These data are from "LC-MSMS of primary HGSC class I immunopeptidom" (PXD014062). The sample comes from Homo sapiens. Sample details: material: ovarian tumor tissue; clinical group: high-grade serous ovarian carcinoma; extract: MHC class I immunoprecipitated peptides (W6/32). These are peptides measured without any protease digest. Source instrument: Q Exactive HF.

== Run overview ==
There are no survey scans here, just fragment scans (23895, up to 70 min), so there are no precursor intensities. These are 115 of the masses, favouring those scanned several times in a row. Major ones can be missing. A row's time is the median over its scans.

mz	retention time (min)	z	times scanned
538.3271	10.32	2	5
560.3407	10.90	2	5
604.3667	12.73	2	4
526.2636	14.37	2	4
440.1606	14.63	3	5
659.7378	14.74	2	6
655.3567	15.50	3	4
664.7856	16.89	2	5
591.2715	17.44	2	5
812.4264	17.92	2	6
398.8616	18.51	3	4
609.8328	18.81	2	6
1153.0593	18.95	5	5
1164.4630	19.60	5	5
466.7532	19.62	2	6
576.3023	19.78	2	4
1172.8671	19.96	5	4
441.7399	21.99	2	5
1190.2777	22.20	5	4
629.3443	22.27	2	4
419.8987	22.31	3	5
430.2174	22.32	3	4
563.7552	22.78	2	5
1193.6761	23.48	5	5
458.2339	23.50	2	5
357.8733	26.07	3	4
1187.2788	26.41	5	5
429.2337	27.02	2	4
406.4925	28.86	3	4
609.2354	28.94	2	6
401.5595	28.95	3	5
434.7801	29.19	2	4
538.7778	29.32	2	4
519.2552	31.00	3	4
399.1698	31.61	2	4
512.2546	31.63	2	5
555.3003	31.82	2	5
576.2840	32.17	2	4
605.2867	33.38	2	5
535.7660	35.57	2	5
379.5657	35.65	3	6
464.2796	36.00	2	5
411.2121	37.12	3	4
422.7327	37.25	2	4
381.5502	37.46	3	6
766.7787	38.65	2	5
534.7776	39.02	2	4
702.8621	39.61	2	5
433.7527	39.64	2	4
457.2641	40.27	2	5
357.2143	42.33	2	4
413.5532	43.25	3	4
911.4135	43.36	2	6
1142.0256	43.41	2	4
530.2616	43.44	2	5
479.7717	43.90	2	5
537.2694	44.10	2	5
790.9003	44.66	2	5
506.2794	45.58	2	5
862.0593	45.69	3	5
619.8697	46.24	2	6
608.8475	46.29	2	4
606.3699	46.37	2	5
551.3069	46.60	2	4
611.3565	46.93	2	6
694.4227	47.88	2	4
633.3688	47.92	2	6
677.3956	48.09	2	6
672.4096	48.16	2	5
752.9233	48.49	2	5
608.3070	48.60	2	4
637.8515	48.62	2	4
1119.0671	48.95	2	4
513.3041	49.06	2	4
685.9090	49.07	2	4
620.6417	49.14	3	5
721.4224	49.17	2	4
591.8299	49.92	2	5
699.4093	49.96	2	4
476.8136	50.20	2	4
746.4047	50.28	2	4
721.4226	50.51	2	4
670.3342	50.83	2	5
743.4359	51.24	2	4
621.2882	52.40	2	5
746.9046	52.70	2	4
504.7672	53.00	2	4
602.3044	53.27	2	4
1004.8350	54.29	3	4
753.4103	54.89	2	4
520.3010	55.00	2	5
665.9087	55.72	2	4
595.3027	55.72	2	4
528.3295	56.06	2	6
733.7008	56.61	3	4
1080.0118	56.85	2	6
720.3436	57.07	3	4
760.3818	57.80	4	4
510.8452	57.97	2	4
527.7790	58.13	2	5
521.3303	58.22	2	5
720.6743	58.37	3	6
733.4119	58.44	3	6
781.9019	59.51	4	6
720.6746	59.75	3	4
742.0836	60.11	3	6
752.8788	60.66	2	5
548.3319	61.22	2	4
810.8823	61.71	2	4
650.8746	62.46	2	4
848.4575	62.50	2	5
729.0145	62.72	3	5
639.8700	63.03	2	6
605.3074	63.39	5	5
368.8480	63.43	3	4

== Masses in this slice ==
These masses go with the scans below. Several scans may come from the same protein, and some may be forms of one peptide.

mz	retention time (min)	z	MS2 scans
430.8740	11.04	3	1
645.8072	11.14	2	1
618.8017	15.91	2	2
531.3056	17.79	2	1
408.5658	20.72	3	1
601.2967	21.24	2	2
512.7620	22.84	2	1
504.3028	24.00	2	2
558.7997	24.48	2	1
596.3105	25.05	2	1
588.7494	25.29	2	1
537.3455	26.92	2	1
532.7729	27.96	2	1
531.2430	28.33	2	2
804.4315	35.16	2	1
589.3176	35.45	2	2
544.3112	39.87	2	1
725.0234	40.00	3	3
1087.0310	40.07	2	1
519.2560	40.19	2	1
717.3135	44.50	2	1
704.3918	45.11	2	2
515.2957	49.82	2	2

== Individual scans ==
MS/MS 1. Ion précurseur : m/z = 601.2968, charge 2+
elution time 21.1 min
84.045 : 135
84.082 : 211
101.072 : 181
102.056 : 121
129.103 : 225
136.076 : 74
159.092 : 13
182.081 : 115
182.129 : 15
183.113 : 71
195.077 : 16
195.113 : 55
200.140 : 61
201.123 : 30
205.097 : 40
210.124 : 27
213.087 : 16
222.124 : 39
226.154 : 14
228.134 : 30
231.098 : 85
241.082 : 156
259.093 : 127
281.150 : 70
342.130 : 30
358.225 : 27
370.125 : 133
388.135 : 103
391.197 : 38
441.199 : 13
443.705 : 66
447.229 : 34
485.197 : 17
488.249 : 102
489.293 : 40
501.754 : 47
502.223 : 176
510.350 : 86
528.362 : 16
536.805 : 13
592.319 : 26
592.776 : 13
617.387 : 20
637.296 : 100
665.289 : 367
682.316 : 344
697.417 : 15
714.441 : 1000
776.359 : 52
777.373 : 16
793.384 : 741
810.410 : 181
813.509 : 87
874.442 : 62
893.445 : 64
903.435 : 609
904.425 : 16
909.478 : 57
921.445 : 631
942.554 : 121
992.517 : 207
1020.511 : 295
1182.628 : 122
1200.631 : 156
Peak identities:
y1 +Y 182.081
y2 +V 281.150
b4 502.223
b5 +Y 665.289
b6 +K 793.384
b7 +Q 921.445
b8 +V 1020.511
y3-H2O 391.197
b4-NH3 485.197
b6-NH3 776.359
b7-H2O 903.435
b7-NH3 904.425
b8-H2O²⁺ 501.754
a5 637.296
a7 893.445
a8 992.517
imm E-H2O 84.045
imm K-NH3 84.082
imm Q 101.072
imm E 102.056
imm Y 136.076
Shortlist:
1. RESEYKQVY | 99%
Probably co-isolated: EEEVPKRKW/2 at m/z 600.82, with y1 205.097, b2 259.093, b3 388.135, y3 489.293, y4 617.387, y5 714.441, y6 813.509, y7 942.554

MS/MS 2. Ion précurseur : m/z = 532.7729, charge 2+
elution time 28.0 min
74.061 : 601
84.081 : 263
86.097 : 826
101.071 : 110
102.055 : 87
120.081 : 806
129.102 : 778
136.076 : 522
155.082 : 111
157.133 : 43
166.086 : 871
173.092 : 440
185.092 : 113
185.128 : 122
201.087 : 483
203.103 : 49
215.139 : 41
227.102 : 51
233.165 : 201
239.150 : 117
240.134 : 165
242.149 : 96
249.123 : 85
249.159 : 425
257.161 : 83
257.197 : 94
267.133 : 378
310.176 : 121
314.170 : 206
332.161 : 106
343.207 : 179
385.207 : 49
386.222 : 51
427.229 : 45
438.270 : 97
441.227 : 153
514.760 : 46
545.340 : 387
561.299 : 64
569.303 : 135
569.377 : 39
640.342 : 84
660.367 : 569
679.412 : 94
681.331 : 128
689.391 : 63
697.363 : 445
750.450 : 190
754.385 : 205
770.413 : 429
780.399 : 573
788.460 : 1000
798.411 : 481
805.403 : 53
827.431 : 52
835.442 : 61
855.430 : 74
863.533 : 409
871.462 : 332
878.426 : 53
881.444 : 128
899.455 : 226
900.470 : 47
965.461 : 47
Peak identities:
y1 +F 166.086
y2 +T 267.133
y8 878.426
y9 +S 965.461
b3 +VSR 343.207
b5 +PE 569.303
b6 +A 640.342
b7 +G 697.363
b8 +T 798.411
b9 +T 899.455
y2-H2O 249.123
b8-H2O 780.399
b9-H2O 881.444
b9-H2O²⁺ 441.227
a8 770.413
a9 871.462
imm T 74.061
imm E 102.055
imm F 120.081
Shortlist:
1. VSRPEAGTTF | 99%

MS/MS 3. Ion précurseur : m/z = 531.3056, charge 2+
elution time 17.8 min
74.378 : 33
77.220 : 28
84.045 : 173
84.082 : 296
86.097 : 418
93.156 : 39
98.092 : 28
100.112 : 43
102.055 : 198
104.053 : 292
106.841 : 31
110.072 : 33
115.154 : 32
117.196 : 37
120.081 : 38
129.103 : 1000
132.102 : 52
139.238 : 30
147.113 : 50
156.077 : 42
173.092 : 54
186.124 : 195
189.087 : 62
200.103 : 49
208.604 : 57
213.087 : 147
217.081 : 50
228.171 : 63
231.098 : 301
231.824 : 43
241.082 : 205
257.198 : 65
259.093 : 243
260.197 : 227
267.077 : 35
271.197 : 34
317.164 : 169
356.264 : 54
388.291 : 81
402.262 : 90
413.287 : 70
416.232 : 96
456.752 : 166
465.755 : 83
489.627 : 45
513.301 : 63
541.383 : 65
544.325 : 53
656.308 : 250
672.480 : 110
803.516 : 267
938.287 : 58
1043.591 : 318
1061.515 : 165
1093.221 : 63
Peak identities:
y1 +I 132.102
y2 +K 260.197
y3 +K 388.291
y6 +GKV 672.480
y7 +M 803.516
y7²⁺ 402.262
b2 +EE 259.093
b8²⁺ 465.755
b2-H2O 241.082
b6-H2O 656.308
b8-H2O²⁺ 456.752
a1 102.055
a2 231.098
internal GK 186.124
internal KV 228.171
internal KK 257.198
internal MGK 317.164
internal KVK 356.264
internal GKVK 413.287
internal MGKV 416.232
imm E-H2O 84.045
imm K-NH3 84.082
imm L/I 86.097
imm M 104.053
Shortlist:
1. EEMGKVKKI | 90%

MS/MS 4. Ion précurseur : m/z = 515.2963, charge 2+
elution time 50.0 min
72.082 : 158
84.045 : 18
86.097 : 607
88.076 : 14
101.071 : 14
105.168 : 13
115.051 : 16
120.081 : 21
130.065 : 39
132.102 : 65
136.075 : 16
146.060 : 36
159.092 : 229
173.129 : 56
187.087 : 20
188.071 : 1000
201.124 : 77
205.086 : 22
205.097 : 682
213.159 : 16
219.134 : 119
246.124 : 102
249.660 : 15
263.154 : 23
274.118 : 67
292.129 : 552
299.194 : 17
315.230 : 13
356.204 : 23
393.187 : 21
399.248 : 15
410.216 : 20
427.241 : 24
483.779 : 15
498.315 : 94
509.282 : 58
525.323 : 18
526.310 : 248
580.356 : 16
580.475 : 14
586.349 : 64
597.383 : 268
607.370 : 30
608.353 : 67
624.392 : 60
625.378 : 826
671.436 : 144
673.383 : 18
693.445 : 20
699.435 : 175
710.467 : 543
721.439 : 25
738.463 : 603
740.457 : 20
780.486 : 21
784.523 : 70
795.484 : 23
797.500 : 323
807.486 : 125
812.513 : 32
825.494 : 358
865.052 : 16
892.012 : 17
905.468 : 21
Peak identities:
y1 +W 205.097
y2 +S 292.129
b3 +QAR 356.204
b4 +A 427.241
b5 +V 526.310
b6 +V 625.378
b7 +L 738.463
b8 +S 825.494
y1-H2O 187.087
y2-H2O 274.118
b4-NH3 410.216
b5-NH3 509.282
b6-H2O 607.370
b6-NH3 608.353
b7-NH3 721.439
b8-H2O 807.486
a1 101.071
a4 399.248
a5 498.315
a6 597.383
a7 710.467
a8 797.500
internal LS-CO 173.129
internal LS 201.124
internal VL 213.159
imm V 72.082
imm Q-NH3 84.045
imm L/I 86.097
imm W 159.092
Shortlist:
1. QARAVVLSW | 99%

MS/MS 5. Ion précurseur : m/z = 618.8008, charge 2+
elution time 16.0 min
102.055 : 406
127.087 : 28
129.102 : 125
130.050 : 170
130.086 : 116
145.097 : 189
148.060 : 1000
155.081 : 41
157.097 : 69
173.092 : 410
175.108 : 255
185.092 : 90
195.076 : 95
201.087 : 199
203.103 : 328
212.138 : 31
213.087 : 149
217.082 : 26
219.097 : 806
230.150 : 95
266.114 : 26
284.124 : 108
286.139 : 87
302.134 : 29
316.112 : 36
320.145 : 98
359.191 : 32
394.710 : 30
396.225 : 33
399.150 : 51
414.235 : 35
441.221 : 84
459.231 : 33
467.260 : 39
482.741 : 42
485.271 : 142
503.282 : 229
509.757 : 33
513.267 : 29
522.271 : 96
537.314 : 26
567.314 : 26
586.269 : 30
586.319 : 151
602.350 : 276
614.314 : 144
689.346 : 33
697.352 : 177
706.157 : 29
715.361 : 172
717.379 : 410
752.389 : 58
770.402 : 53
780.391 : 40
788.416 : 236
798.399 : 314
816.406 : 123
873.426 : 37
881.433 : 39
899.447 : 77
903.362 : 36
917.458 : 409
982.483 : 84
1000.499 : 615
Peak identities:
y1 +E 148.060
y2 +A 219.097
y3 +T 320.145
b2 +TT 203.103
b5 +TKA 503.282
b6 +V 602.350
b7 +D 717.379
b7²⁺ 359.191
b8 +A 788.416
b8²⁺ 394.710
b9 +E 917.458
b9²⁺ 459.231
b10²⁺ +T 509.757
y1-H2O 130.050
y2-H2O 201.087
y3-H2O 302.134
b2-H2O 185.092
b3-H2O 286.139
b4-H2O 414.235
b5-H2O 485.271
b8-H2O 770.402
b9-H2O 899.447
b10-H2O 1000.499
a2 175.108
internal TA-CO 145.097
internal TA-H2O 155.081
internal TA 173.092
internal TK-H2O 212.138
internal TK 230.150
internal DAE 316.112
imm E 102.055
Shortlist:
1. TTTKAVDAETAE | 99%

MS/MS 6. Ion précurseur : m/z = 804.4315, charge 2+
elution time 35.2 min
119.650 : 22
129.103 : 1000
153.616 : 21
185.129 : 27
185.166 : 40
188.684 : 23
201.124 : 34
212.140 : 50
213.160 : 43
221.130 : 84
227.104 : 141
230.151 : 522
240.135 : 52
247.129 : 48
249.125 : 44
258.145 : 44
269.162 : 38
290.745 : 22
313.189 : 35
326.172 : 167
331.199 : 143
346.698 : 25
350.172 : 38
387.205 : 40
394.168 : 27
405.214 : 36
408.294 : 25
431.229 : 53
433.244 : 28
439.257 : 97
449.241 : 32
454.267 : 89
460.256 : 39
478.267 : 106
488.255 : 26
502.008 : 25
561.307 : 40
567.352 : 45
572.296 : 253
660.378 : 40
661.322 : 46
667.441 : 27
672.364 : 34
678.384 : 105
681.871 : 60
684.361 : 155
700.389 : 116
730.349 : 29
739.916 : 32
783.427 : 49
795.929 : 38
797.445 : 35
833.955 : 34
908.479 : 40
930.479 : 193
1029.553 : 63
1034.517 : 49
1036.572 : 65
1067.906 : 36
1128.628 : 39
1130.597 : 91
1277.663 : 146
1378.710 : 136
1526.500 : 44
Peak identities:
y2 +ID 247.129
y5 +PEV 572.296
y6 +K 700.389
y8 +TE 930.479
y9 +V 1029.553
y10 +T 1130.597
y11 +F 1277.663
y12 +T 1378.710
b2 +TK 230.151
b3 +T 331.199
b4 +F 478.267
b6 +TV 678.384
b8 +TE 908.479
b9 +K 1036.572
b2-H2O 212.140
b3-H2O 313.189
b4-H2O 460.256
b5-H2O 561.307
b6-H2O 660.378
b12-H2O²⁺ 672.364
internal VI-CO 185.166
internal TV 201.124
internal VI 213.160
internal TF-CO 221.130
internal PE 227.104
internal EK-H2O 240.135
internal TF 249.125
internal EK 258.145
internal PEV 326.172
internal TFT 350.172
internal PEVI 439.257
internal TFTV 449.241
internal KPEV 454.267
Shortlist:
1. TKTFTVTEKPEVID | 99%

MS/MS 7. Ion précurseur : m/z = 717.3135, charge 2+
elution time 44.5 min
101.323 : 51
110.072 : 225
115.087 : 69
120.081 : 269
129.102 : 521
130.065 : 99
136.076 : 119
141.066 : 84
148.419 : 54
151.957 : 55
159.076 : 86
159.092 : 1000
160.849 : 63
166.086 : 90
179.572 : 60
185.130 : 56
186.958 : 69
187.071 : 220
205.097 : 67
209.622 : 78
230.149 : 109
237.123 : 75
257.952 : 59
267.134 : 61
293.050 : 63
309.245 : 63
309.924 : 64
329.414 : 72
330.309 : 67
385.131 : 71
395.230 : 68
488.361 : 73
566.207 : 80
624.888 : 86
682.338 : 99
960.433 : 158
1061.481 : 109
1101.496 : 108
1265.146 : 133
Peak identities:
y1 +F 166.086
y2 +T 267.134
y3 +K 395.230
y6 +DAT 682.338
y8 +YD 960.433
y9 +T 1061.481
b2 +GE 187.071
a2 159.076
internal TK 230.149
imm F 120.081
imm Y 136.076
imm W 159.092
Shortlist:
1. GEWTYDDATKTF | 99%

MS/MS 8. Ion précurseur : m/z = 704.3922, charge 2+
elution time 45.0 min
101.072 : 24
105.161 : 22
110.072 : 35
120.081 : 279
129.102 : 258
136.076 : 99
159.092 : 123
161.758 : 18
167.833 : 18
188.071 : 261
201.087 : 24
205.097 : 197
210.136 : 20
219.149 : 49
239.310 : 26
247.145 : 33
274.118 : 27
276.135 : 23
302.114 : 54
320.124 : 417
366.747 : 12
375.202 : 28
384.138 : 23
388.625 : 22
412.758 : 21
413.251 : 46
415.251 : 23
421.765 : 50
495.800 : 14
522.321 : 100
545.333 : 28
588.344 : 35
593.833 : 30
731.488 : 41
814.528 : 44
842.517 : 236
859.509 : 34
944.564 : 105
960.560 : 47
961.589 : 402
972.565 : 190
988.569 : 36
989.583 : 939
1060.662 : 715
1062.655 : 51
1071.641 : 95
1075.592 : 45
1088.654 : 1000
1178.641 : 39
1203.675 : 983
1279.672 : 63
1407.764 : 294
Peak identities:
y1 +W 205.097
y2 +D 320.124
y9 1178.641
y10 +T 1279.672
b7 842.517
b7²⁺ 421.765
b8 +F 989.583
b9 +V 1088.654
b10 +D 1203.675
y2-H2O 302.114
b7-H2O²⁺ 412.758
b7-NH3²⁺ 413.251
b8-NH3 972.565
b9-NH3 1071.641
b10-NH3²⁺ 593.833
a7 814.528
a8 961.589
a9 1060.662
precursor 1407.764
internal FV-CO 219.149
internal FV 247.145
internal QF 276.135
internal QFV 375.202
imm Q 101.072
imm F 120.081
imm W 159.092
Shortlist:
1. KTKRSIQFVDW | 99%

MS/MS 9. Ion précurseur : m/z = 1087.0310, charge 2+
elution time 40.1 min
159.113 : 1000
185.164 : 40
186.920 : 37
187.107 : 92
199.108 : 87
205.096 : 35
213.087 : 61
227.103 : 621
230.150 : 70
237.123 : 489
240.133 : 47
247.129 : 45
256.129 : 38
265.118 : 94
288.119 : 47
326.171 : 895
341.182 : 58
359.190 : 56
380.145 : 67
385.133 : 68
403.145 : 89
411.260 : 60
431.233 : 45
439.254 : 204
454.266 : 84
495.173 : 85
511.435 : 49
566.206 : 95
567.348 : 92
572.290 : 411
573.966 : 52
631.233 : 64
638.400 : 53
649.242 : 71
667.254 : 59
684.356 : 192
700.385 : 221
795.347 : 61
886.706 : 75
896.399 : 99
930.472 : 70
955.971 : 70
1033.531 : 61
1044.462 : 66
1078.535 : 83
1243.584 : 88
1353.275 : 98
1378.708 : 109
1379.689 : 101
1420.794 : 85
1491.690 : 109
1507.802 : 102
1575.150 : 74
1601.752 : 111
Relative to scan 6, this peptide measures about 565.20 Da heavier. Shared peaks include scan 6's y2, y5, y6, y8 and y12. Shifted by that mass: that scan's b2 to 795.347 (b7 here), b3 to 896.399 (b8 here), b6 to 1243.584 (b11 here), b9 to 1601.752 (b14 here).
Peak identities:
y2 +ID 247.129
y5 +PEV 572.290
y6 +K 700.385
y8 +TE 930.472
y12 1378.708
b2 +TY 265.118
b3 +D 380.145
b4 +D 495.173
b5 +A 566.206
b6 +T 667.254
b7 +K 795.347
b8 +T 896.399
b11 +FTV 1243.584
b14 +TEK 1601.752
b6-H2O 649.242
a2 237.123
internal DAT 288.119
internal PEV 326.171
internal TEK-H2O 341.182
internal TEK 359.190
internal DDAT 403.145
internal PEVI 439.254
internal KPEV 454.266
Shortlist:
1. TYDDATKTFTVTEKPEVID | 99%

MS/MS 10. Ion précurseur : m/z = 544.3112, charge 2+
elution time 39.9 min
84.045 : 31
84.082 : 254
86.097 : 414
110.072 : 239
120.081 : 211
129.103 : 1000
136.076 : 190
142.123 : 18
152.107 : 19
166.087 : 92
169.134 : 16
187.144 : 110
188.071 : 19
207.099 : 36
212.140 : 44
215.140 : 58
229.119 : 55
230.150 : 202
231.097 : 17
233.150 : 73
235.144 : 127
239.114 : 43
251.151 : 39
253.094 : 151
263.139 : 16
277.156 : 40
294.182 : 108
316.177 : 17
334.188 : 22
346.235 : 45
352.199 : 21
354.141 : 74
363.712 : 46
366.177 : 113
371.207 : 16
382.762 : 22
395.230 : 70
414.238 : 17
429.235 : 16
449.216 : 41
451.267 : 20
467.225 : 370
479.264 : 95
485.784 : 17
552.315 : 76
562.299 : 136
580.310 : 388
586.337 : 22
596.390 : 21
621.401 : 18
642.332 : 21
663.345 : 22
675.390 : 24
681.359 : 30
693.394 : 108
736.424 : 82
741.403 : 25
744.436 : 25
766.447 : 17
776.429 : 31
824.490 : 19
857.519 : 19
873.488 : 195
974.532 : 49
Peak identities:
y1 +F 166.087
y2 +K 294.182
y3 +T 395.230
y5 +II 621.401
y6 +D 736.424
y7 +H 873.488
y8 +T 974.532
b2 +LT 215.140
b3 +H 352.199
b4 +D 467.225
b5 +I 580.310
b6 +I 693.394
y2-NH3 277.156
b3-H2O 334.188
b4-H2O 449.216
b5-H2O 562.299
b6-H2O 675.390
b7-H2O 776.429
a2 187.144
a5 552.315
internal TK-H2O 212.140
internal DI 229.119
internal TK 230.150
internal TH 239.114
internal HD 253.094
internal THD 354.141
internal HDI 366.177
internal HDII 479.264
imm K-NH3 84.082
imm L/I 86.097
imm H 110.072
imm F 120.081
Shortlist:
1. LTHDIITKF | 99%

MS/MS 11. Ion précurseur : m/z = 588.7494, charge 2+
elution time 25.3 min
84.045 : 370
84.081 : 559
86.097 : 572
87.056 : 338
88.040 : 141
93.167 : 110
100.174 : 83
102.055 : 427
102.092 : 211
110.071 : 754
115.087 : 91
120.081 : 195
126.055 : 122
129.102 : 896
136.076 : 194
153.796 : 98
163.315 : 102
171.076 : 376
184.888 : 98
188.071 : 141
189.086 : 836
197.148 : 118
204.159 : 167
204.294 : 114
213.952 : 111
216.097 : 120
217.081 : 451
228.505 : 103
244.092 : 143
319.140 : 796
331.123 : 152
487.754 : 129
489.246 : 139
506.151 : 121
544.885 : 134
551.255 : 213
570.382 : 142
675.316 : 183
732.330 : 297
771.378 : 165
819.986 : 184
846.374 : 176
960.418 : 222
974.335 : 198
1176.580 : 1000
Peak identities:
y2 +HY 319.140
y4 +GI 489.246
y6 +GE 675.316
y7 +G 732.330
y8 +N 846.374
y9 +N 960.418
b2 +SE 217.081
b3 +N 331.123
a2 189.086
internal GGE 244.092
imm E-H2O 84.045
imm L/I 86.097
imm N 87.056
imm E 102.055
imm H 110.071
imm Y 136.076
Shortlist:
1. SENNGGEGIHY | 99%

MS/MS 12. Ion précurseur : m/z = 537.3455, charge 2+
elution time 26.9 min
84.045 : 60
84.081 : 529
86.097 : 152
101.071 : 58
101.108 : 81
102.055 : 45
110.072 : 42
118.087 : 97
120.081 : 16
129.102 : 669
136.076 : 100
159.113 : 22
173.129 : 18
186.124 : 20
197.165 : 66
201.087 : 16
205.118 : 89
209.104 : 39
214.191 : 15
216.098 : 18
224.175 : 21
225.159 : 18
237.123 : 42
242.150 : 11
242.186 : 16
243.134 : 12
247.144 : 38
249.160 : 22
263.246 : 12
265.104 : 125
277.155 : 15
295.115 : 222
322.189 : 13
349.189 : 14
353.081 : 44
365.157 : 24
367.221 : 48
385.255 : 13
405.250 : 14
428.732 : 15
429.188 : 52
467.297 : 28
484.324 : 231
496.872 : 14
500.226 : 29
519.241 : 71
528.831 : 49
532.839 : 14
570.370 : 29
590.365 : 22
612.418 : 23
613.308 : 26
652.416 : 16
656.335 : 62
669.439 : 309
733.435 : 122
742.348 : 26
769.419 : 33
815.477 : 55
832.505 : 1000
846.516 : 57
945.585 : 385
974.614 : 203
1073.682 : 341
Peak identities:
y1 +V 118.087
y4 +PIR 484.324
y5 +K 612.418
y6 +G 669.439
y7 +Y 832.505
y8 +L 945.585
b2 +KL 242.186
b3 +Y 405.250
b5 +GK 590.365
y4-NH3 467.297
y6-NH3 652.416
y7-NH3 815.477
b2-H2O 224.175
b2-NH3 225.159
a1 101.108
a2 214.191
precursor-NH3²⁺ 528.831
precursor 1073.682
internal GK 186.124
internal LY-CO 249.160
internal LY 277.155
internal YGK 349.189
imm K-NH3 84.081
imm L/I 86.097
imm Y 136.076
Shortlist:
1. KLYGKPIRV | 99%

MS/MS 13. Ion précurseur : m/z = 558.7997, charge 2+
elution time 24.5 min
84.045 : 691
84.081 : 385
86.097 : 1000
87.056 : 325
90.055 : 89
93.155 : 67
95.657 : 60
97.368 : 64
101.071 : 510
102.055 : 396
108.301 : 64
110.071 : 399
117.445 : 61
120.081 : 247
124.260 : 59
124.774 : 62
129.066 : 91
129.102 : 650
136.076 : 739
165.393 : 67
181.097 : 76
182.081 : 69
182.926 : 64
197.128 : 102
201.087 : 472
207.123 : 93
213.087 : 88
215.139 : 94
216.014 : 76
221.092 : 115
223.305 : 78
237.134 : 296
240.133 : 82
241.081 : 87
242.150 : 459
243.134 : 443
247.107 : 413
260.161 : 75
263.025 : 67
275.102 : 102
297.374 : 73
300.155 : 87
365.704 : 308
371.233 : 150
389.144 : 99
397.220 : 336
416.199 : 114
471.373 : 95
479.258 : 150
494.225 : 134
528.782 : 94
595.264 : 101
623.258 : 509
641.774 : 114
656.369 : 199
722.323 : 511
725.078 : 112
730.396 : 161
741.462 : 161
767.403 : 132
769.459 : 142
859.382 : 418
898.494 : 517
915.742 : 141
Peak identities:
y1 +A 90.055
y6 730.396
y6²⁺ 365.704
b5 656.369
b6 +L 769.459
b7 +E 898.494
y2-H2O 201.087
y5-H2O²⁺ 300.155
b2-H2O 240.133
a6 741.462
imm E-H2O 84.045
imm K-NH3 84.081
imm L/I 86.097
imm E 102.055
Shortlist:
1. KEELRLEEA | 75%

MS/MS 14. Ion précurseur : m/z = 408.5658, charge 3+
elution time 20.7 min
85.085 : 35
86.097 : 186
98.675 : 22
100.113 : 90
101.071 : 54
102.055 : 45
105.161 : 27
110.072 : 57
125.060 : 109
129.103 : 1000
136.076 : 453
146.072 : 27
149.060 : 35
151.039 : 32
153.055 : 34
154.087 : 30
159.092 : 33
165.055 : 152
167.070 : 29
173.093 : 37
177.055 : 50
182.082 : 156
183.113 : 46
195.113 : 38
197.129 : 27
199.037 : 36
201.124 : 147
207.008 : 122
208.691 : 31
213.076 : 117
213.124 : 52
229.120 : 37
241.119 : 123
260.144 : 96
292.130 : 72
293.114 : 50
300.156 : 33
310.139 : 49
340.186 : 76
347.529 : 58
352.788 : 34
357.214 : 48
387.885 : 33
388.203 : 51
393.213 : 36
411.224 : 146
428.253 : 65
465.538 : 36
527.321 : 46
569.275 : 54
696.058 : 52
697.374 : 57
Peak identities:
y1 +Y 182.082
y2 +Q 310.139
y4 +MK 569.275
y5 +K 697.374
b3 +KEV 357.214
b4 +A 428.253
b5 +V 527.321
y2-H2O 292.130
y2-NH3 293.114
b2-NH3 241.119
b3-NH3 340.186
b4-NH3 411.224
internal EVA 300.156
internal MKQ 388.203
imm Q 101.071
imm E 102.055
imm Y 136.076
Shortlist:
1. KEVAVKMKQY | 99%

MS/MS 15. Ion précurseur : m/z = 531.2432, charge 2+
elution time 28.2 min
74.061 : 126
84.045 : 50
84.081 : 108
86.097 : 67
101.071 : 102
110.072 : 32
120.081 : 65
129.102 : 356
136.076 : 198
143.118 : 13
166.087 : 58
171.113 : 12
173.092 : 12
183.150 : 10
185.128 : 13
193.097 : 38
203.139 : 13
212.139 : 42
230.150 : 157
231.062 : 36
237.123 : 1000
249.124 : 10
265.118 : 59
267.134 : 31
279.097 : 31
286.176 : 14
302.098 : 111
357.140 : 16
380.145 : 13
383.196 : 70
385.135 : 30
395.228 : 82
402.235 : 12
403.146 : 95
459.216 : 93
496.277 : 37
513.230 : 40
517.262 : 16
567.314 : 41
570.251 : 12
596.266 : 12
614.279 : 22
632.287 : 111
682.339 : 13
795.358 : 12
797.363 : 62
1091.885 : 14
Relative to scan 7, this peptide measures about 372.14 Da lighter. Shared peaks include that scan's y1, y2, y3 and y6.
Peak identities:
y1 +F 166.087
y2 +T 267.134
y3 +K 395.228
y4 +T 496.277
y5 +A 567.314
y6 +D 682.339
y7 +D 797.363
b2 +TY 265.118
b3 +D 380.145
b7 795.358
y2-H2O 249.124
a1 74.061
a2 237.123
internal AT 173.092
internal TK-H2O 212.139
internal TK 230.150
internal DD 231.062
internal YD 279.097
internal DDA 302.098
internal ATKT 402.235
internal DDAT 403.146
imm K-NH3 84.081
imm F 120.081
imm Y 136.076
Shortlist:
1. TYDDATKTF | 99%

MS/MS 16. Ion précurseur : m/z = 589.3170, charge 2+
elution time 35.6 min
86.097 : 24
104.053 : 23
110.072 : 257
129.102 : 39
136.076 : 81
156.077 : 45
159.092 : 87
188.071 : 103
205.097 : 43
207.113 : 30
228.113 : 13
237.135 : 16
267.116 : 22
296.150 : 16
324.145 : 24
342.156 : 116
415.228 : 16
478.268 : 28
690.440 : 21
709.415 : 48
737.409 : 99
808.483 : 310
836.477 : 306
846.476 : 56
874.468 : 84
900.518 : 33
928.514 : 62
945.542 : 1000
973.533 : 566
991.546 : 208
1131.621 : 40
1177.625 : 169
Peak identities:
y1 +W 205.097
y2 +H 342.156
b6 737.409
b7 +V 836.477
b8 +H 973.533
y2-H2O 324.145
b8-H2O²⁺ 478.268
a2 207.113
a6 709.415
a7 808.483
a8 945.542
precursor 1177.625
internal VH 237.135
imm H 110.072
imm Y 136.076
imm W 159.092
Shortlist:
1. YAKRAFVHW | 90%

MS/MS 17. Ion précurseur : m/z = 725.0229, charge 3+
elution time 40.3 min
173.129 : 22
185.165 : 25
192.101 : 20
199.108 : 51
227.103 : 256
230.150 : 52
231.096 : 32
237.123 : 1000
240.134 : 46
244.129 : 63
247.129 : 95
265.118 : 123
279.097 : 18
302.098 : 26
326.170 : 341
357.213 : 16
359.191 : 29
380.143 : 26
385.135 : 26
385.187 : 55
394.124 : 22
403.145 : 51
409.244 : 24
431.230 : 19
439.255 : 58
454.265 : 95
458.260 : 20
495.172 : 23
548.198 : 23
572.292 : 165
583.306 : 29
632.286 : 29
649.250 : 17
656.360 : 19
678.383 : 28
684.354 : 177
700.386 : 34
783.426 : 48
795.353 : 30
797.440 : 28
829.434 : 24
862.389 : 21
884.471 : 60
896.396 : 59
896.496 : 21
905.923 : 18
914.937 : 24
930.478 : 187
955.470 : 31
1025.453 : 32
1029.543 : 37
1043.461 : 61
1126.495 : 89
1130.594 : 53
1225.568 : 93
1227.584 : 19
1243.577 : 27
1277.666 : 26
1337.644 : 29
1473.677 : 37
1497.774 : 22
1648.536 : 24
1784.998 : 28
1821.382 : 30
The same neutral mass as scan 9, in a different charge state and at about the same time. The peaks in common include that scan's b4, b7, b8, b11, y2, y5, y6 and y8.
Peak identities:
y2 +ID 247.129
y5 +PEV 572.292
y6 +K 700.386
y7 +E 829.434
y8 +T 930.478
y9 +V 1029.543
y10 +T 1130.594
y11 +F 1277.666
b2 +TY 265.118
b3 +D 380.143
b4 +D 495.172
b7 +ATK 795.353
b8 +T 896.396
b9 +F 1043.461
b11 +TV 1243.577
b13 +TE 1473.677
b5-H2O 548.198
b6-H2O 649.250
b9-H2O 1025.453
b10-H2O 1126.495
b11-H2O 1225.568
b16-NH3²⁺ 905.923
b17-NH3²⁺ 955.470
a2 237.123
internal PE-CO 199.108
internal PE 227.103
internal TK 230.150
internal TE 231.096
internal YD 279.097
internal DDA 302.098
internal PEV 326.170
internal TEK 359.191
internal YDD 394.124
internal DDAT 403.145
internal PEVI 439.255
internal KPEV 454.265
internal VTEK 458.260
Shortlist:
1. TYDDATKTFTVTEKPEVID | 99%

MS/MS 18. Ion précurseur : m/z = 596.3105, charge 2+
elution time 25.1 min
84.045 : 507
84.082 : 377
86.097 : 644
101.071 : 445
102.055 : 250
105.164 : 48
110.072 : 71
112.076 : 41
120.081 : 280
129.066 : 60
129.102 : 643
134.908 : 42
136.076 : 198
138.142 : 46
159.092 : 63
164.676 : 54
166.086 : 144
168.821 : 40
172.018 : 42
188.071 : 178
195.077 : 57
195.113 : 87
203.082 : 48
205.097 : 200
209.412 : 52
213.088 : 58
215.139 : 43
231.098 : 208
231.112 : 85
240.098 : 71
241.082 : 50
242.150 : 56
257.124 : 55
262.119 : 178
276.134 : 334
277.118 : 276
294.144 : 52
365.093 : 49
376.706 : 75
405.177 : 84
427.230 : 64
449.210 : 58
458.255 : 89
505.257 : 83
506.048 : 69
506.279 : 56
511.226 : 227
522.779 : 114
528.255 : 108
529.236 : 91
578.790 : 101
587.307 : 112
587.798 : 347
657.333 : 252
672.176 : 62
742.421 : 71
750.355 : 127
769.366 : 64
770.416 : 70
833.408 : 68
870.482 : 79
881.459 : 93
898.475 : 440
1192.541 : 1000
Peak identities:
y1 +F 166.086
y2 +Q 294.144
b4 529.236
b5 +K 657.333
b6 +L 770.416
b7 +Q 898.475
y2-H2O 276.134
y2-NH3 277.118
y3-NH3 405.177
y8-H2O²⁺ 522.779
b2-H2O 241.082
b4-H2O 511.226
b6-H2O²⁺ 376.706
b8-NH3²⁺ 505.257
a1 102.055
a2 231.098
a6 742.421
a7 870.482
precursor-H2O²⁺ 587.307
precursor-NH3²⁺ 587.798
imm E-H2O 84.045
imm K-NH3 84.082
imm L/I 86.097
imm Q 101.071
imm F 120.081
Shortlist:
1. EENRKLQQF | 95%

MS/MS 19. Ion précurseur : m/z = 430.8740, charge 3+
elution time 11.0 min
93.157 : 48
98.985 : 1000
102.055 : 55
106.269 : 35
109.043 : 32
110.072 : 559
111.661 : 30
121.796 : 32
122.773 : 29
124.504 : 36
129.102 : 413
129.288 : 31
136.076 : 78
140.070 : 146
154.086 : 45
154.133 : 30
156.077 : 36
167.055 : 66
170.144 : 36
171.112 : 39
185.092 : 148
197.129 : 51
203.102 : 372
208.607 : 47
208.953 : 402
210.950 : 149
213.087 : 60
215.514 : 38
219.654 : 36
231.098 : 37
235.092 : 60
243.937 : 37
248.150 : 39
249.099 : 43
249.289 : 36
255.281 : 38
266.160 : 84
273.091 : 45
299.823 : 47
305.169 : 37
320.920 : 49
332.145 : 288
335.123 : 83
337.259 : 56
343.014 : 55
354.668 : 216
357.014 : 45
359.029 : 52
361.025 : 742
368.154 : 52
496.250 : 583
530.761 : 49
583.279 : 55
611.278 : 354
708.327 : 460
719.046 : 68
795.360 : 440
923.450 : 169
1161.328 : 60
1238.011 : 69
Peak identities:
y5 611.278
y6 +P 708.327
y6²⁺ 354.668
y8 +KS 923.450
y9²⁺ +H 530.761
b2 +TE 231.098
b3 +H 368.154
b4 +K 496.250
b5 +S 583.279
b7 +PD 795.360
b2-H2O 213.087
a2 203.102
internal SP 185.092
internal HK 266.160
imm E 102.055
imm H 110.072
imm Y 136.076
Shortlist:
1. TEHKSPDGRTY | 99%

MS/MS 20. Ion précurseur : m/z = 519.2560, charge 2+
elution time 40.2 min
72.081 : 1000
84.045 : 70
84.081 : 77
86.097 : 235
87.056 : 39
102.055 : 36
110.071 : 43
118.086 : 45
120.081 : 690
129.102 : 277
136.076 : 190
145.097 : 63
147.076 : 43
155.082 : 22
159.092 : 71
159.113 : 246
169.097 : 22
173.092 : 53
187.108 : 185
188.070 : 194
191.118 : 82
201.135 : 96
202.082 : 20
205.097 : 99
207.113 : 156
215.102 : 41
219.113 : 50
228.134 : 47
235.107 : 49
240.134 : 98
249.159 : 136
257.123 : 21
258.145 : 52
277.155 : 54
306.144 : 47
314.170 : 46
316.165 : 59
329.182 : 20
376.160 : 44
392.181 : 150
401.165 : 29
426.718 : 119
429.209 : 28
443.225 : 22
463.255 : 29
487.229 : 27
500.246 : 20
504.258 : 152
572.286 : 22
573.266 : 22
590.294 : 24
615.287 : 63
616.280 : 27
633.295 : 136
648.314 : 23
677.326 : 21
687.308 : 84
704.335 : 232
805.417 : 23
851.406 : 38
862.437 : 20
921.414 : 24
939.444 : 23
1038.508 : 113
Peak identities:
y1 +W 205.097
y3 +NG 376.160
y4 +K 504.258
y5 +E 633.295
y6 +A 704.335
y7 +F 851.406
b2 +VS 187.108
y4-NH3 487.229
y5-H2O 615.287
y5-NH3 616.280
y6-NH3 687.308
y8-NH3 921.414
b2-H2O 169.097
b3-H2O 316.165
a2 159.113
internal FA-CO 191.118
internal SF-CO 207.113
internal FA 219.113
internal SF 235.107
internal EK-H2O 240.134
internal EK 258.145
internal SFA 306.144
internal AEK 329.182
internal EKNG 429.209
internal AEKN 443.225
imm V 72.081
imm E-H2O 84.045
imm K-NH3 84.081
imm N 87.056
imm E 102.055
imm F 120.081
imm W 159.092
Shortlist:
1. VSFAEKNGW | 99%

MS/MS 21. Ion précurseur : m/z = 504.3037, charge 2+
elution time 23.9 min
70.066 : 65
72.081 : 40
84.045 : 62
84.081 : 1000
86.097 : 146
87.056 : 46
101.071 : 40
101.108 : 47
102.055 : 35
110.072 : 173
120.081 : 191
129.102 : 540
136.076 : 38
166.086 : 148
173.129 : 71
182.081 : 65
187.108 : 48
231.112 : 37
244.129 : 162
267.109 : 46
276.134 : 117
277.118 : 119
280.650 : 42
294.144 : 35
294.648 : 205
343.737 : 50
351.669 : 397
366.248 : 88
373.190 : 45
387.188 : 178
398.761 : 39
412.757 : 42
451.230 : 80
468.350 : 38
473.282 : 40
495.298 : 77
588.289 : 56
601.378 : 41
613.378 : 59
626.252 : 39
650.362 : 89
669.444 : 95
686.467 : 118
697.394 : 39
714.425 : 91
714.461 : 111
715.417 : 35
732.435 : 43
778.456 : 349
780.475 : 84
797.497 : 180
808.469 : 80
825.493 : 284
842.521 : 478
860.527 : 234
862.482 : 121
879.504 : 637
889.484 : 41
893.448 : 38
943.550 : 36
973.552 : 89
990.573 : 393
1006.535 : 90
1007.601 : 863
Relative to scan 8, the neutral mass is about 400.18 Da lighter. Recurring here: that scan's b7. Shifted by that mass: scan 8's y9 to 778.456 (y6 here), y10 to 879.504 (y7 here).
Peak identities:
y1 +F 166.086
y2 +Q 294.144
y5 +RSI 650.362
y6 +K 778.456
y7 +T 879.504
b5 601.378
b6 +I 714.461
b7 +Q 842.521
y2-H2O 276.134
y2-NH3 277.118
y7-NH3 862.482
b7-NH3 825.493
b7-H2O²⁺ 412.757
a1 101.108
a6 686.467
precursor-H2O²⁺ 495.298
precursor 1007.601
internal TKRS 473.282
imm Q-NH3 84.045
imm K-NH3 84.081
imm L/I 86.097
imm Q 101.071
imm F 120.081
Shortlist:
1. KTKRSIQF | 99%

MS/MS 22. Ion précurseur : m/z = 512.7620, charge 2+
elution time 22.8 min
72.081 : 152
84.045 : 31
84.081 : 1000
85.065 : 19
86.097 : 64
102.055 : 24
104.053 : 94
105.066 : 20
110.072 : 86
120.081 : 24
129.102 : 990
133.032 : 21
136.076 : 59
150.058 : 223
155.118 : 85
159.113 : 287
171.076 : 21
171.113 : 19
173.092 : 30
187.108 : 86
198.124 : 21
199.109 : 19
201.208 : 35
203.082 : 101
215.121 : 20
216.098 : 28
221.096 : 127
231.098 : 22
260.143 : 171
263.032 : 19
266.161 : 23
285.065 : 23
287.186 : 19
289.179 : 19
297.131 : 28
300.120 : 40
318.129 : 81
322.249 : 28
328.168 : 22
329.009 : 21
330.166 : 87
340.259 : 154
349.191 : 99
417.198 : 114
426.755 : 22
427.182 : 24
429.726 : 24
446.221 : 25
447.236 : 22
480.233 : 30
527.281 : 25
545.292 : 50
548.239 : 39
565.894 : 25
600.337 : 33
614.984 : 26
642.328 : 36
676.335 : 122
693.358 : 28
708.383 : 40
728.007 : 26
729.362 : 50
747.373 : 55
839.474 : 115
Peak identities:
y1 +M 150.058
y2 +A 221.096
y3 +K 349.191
y4 +M 480.233
b4 446.221
b5 +V 545.292
b6 +M 676.335
b2-H2O 198.124
b2-NH3 199.109
b5-H2O 527.281
b8-NH3²⁺ 429.726
imm V 72.081
imm E-H2O 84.045
imm K-NH3 84.081
imm E 102.055
imm M 104.053
Shortlist:
1. KSTEVMKAM | 99%

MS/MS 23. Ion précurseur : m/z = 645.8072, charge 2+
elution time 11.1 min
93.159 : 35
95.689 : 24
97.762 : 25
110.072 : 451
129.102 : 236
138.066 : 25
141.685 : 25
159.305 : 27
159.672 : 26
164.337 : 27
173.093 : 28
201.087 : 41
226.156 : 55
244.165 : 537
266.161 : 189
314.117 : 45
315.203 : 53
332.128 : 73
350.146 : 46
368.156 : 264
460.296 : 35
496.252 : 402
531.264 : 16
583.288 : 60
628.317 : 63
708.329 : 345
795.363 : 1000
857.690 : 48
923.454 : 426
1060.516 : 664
Same neutral mass as scan 19, in a different charge state and at about the same time. Shared peaks include scan 19's b3, b4, b5, b7, y6 and y8.
Peak identities:
y6 708.329
y8 +KS 923.454
y9 +H 1060.516
b3 +TEH 368.156
b4 +K 496.252
b5 +S 583.288
b7 +PD 795.363
b3-H2O 350.146
internal HK 266.161
imm H 110.072
Shortlist:
1. TEHKSPDGRTY | 99%

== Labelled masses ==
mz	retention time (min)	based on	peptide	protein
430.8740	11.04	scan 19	TEHKSPDGRTY	PRPF40A
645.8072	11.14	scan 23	TEHKSPDGRTY	PRPF40A
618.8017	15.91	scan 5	TTTKAVDAETAE	spg of Streptococcus sp., a contaminant
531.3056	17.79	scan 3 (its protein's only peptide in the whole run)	EEMGKVKKI	CMPK1 (rests on one peptide)
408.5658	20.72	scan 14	KEVAVKMKQY	PRKDC
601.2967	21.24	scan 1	RESEYKQVY	FNDC3B
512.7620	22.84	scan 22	KSTEVMKAM	CHMP3
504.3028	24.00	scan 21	KTKRSIQF	TUBA1B (or a close relative)
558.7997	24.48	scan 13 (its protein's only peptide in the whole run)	KEELRLEEA (uncertain)	GATAD2A, if the peptide is right (rests on one peptide)
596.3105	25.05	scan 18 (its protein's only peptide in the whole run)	EENRKLQQF	TASOR (rests on one peptide)
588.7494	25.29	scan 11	SENNGGEGIHY	PRKDC
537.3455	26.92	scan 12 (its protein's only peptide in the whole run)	KLYGKPIRV	SF3B4 (rests on one peptide)
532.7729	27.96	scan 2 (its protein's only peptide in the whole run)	VSRPEAGTTF	MAGI1 (rests on one peptide)
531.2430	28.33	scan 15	TYDDATKTF	spg of Streptococcus sp., a contaminant
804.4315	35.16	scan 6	TKTFTVTEKPEVID	spg of Streptococcus sp., a contaminant
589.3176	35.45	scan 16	YAKRAFVHW	TUBA1B (or a close relative)
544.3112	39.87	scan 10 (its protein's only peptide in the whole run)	LTHDIITKF	SERPINA1 (rests on one peptide)
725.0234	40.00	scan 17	TYDDATKTFTVTEKPEVID	spg of Streptococcus sp., a contaminant
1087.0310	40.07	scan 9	TYDDATKTFTVTEKPEVID	spg of Streptococcus sp., a contaminant
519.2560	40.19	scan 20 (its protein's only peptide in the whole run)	VSFAEKNGW	NDUFS4 (rests on one peptide)
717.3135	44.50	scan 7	GEWTYDDATKTF	spg of Streptococcus sp., a contaminant
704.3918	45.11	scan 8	KTKRSIQFVDW	TUBA1B (or a close relative)
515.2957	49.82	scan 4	QARAVVLSW	FNDC3B

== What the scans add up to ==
- Scans 1 and 4: 2 peptides of Fibronectin type III domain-containing protein 3B (FNDC3B, Q53EP0). These scans cover residues 288-296 and 1095-1103 of its 1204 residues.
- Scans 5, 6, 7, 9, 15 and 17: 5 peptides of Immunoglobulin G-binding protein G (spg, P06654, Streptococcus sp.), a common contaminant. These scans cover residues 267-288 and 312-323 of its 448 residues.
- Scans 8, 16 and 21: 3 peptides of Tubulin alpha-1B chain (TUBA1B, P68363). These scans cover residues 336-346 and 399-407 of its 451 residues. Each could also come from a close relative.
- Scans 11 and 14: 2 peptides of DNA-dependent protein kinase catalytic subunit (PRKDC, P78527). These scans cover residues 712-721 and 2174-2184 of its 4128 residues.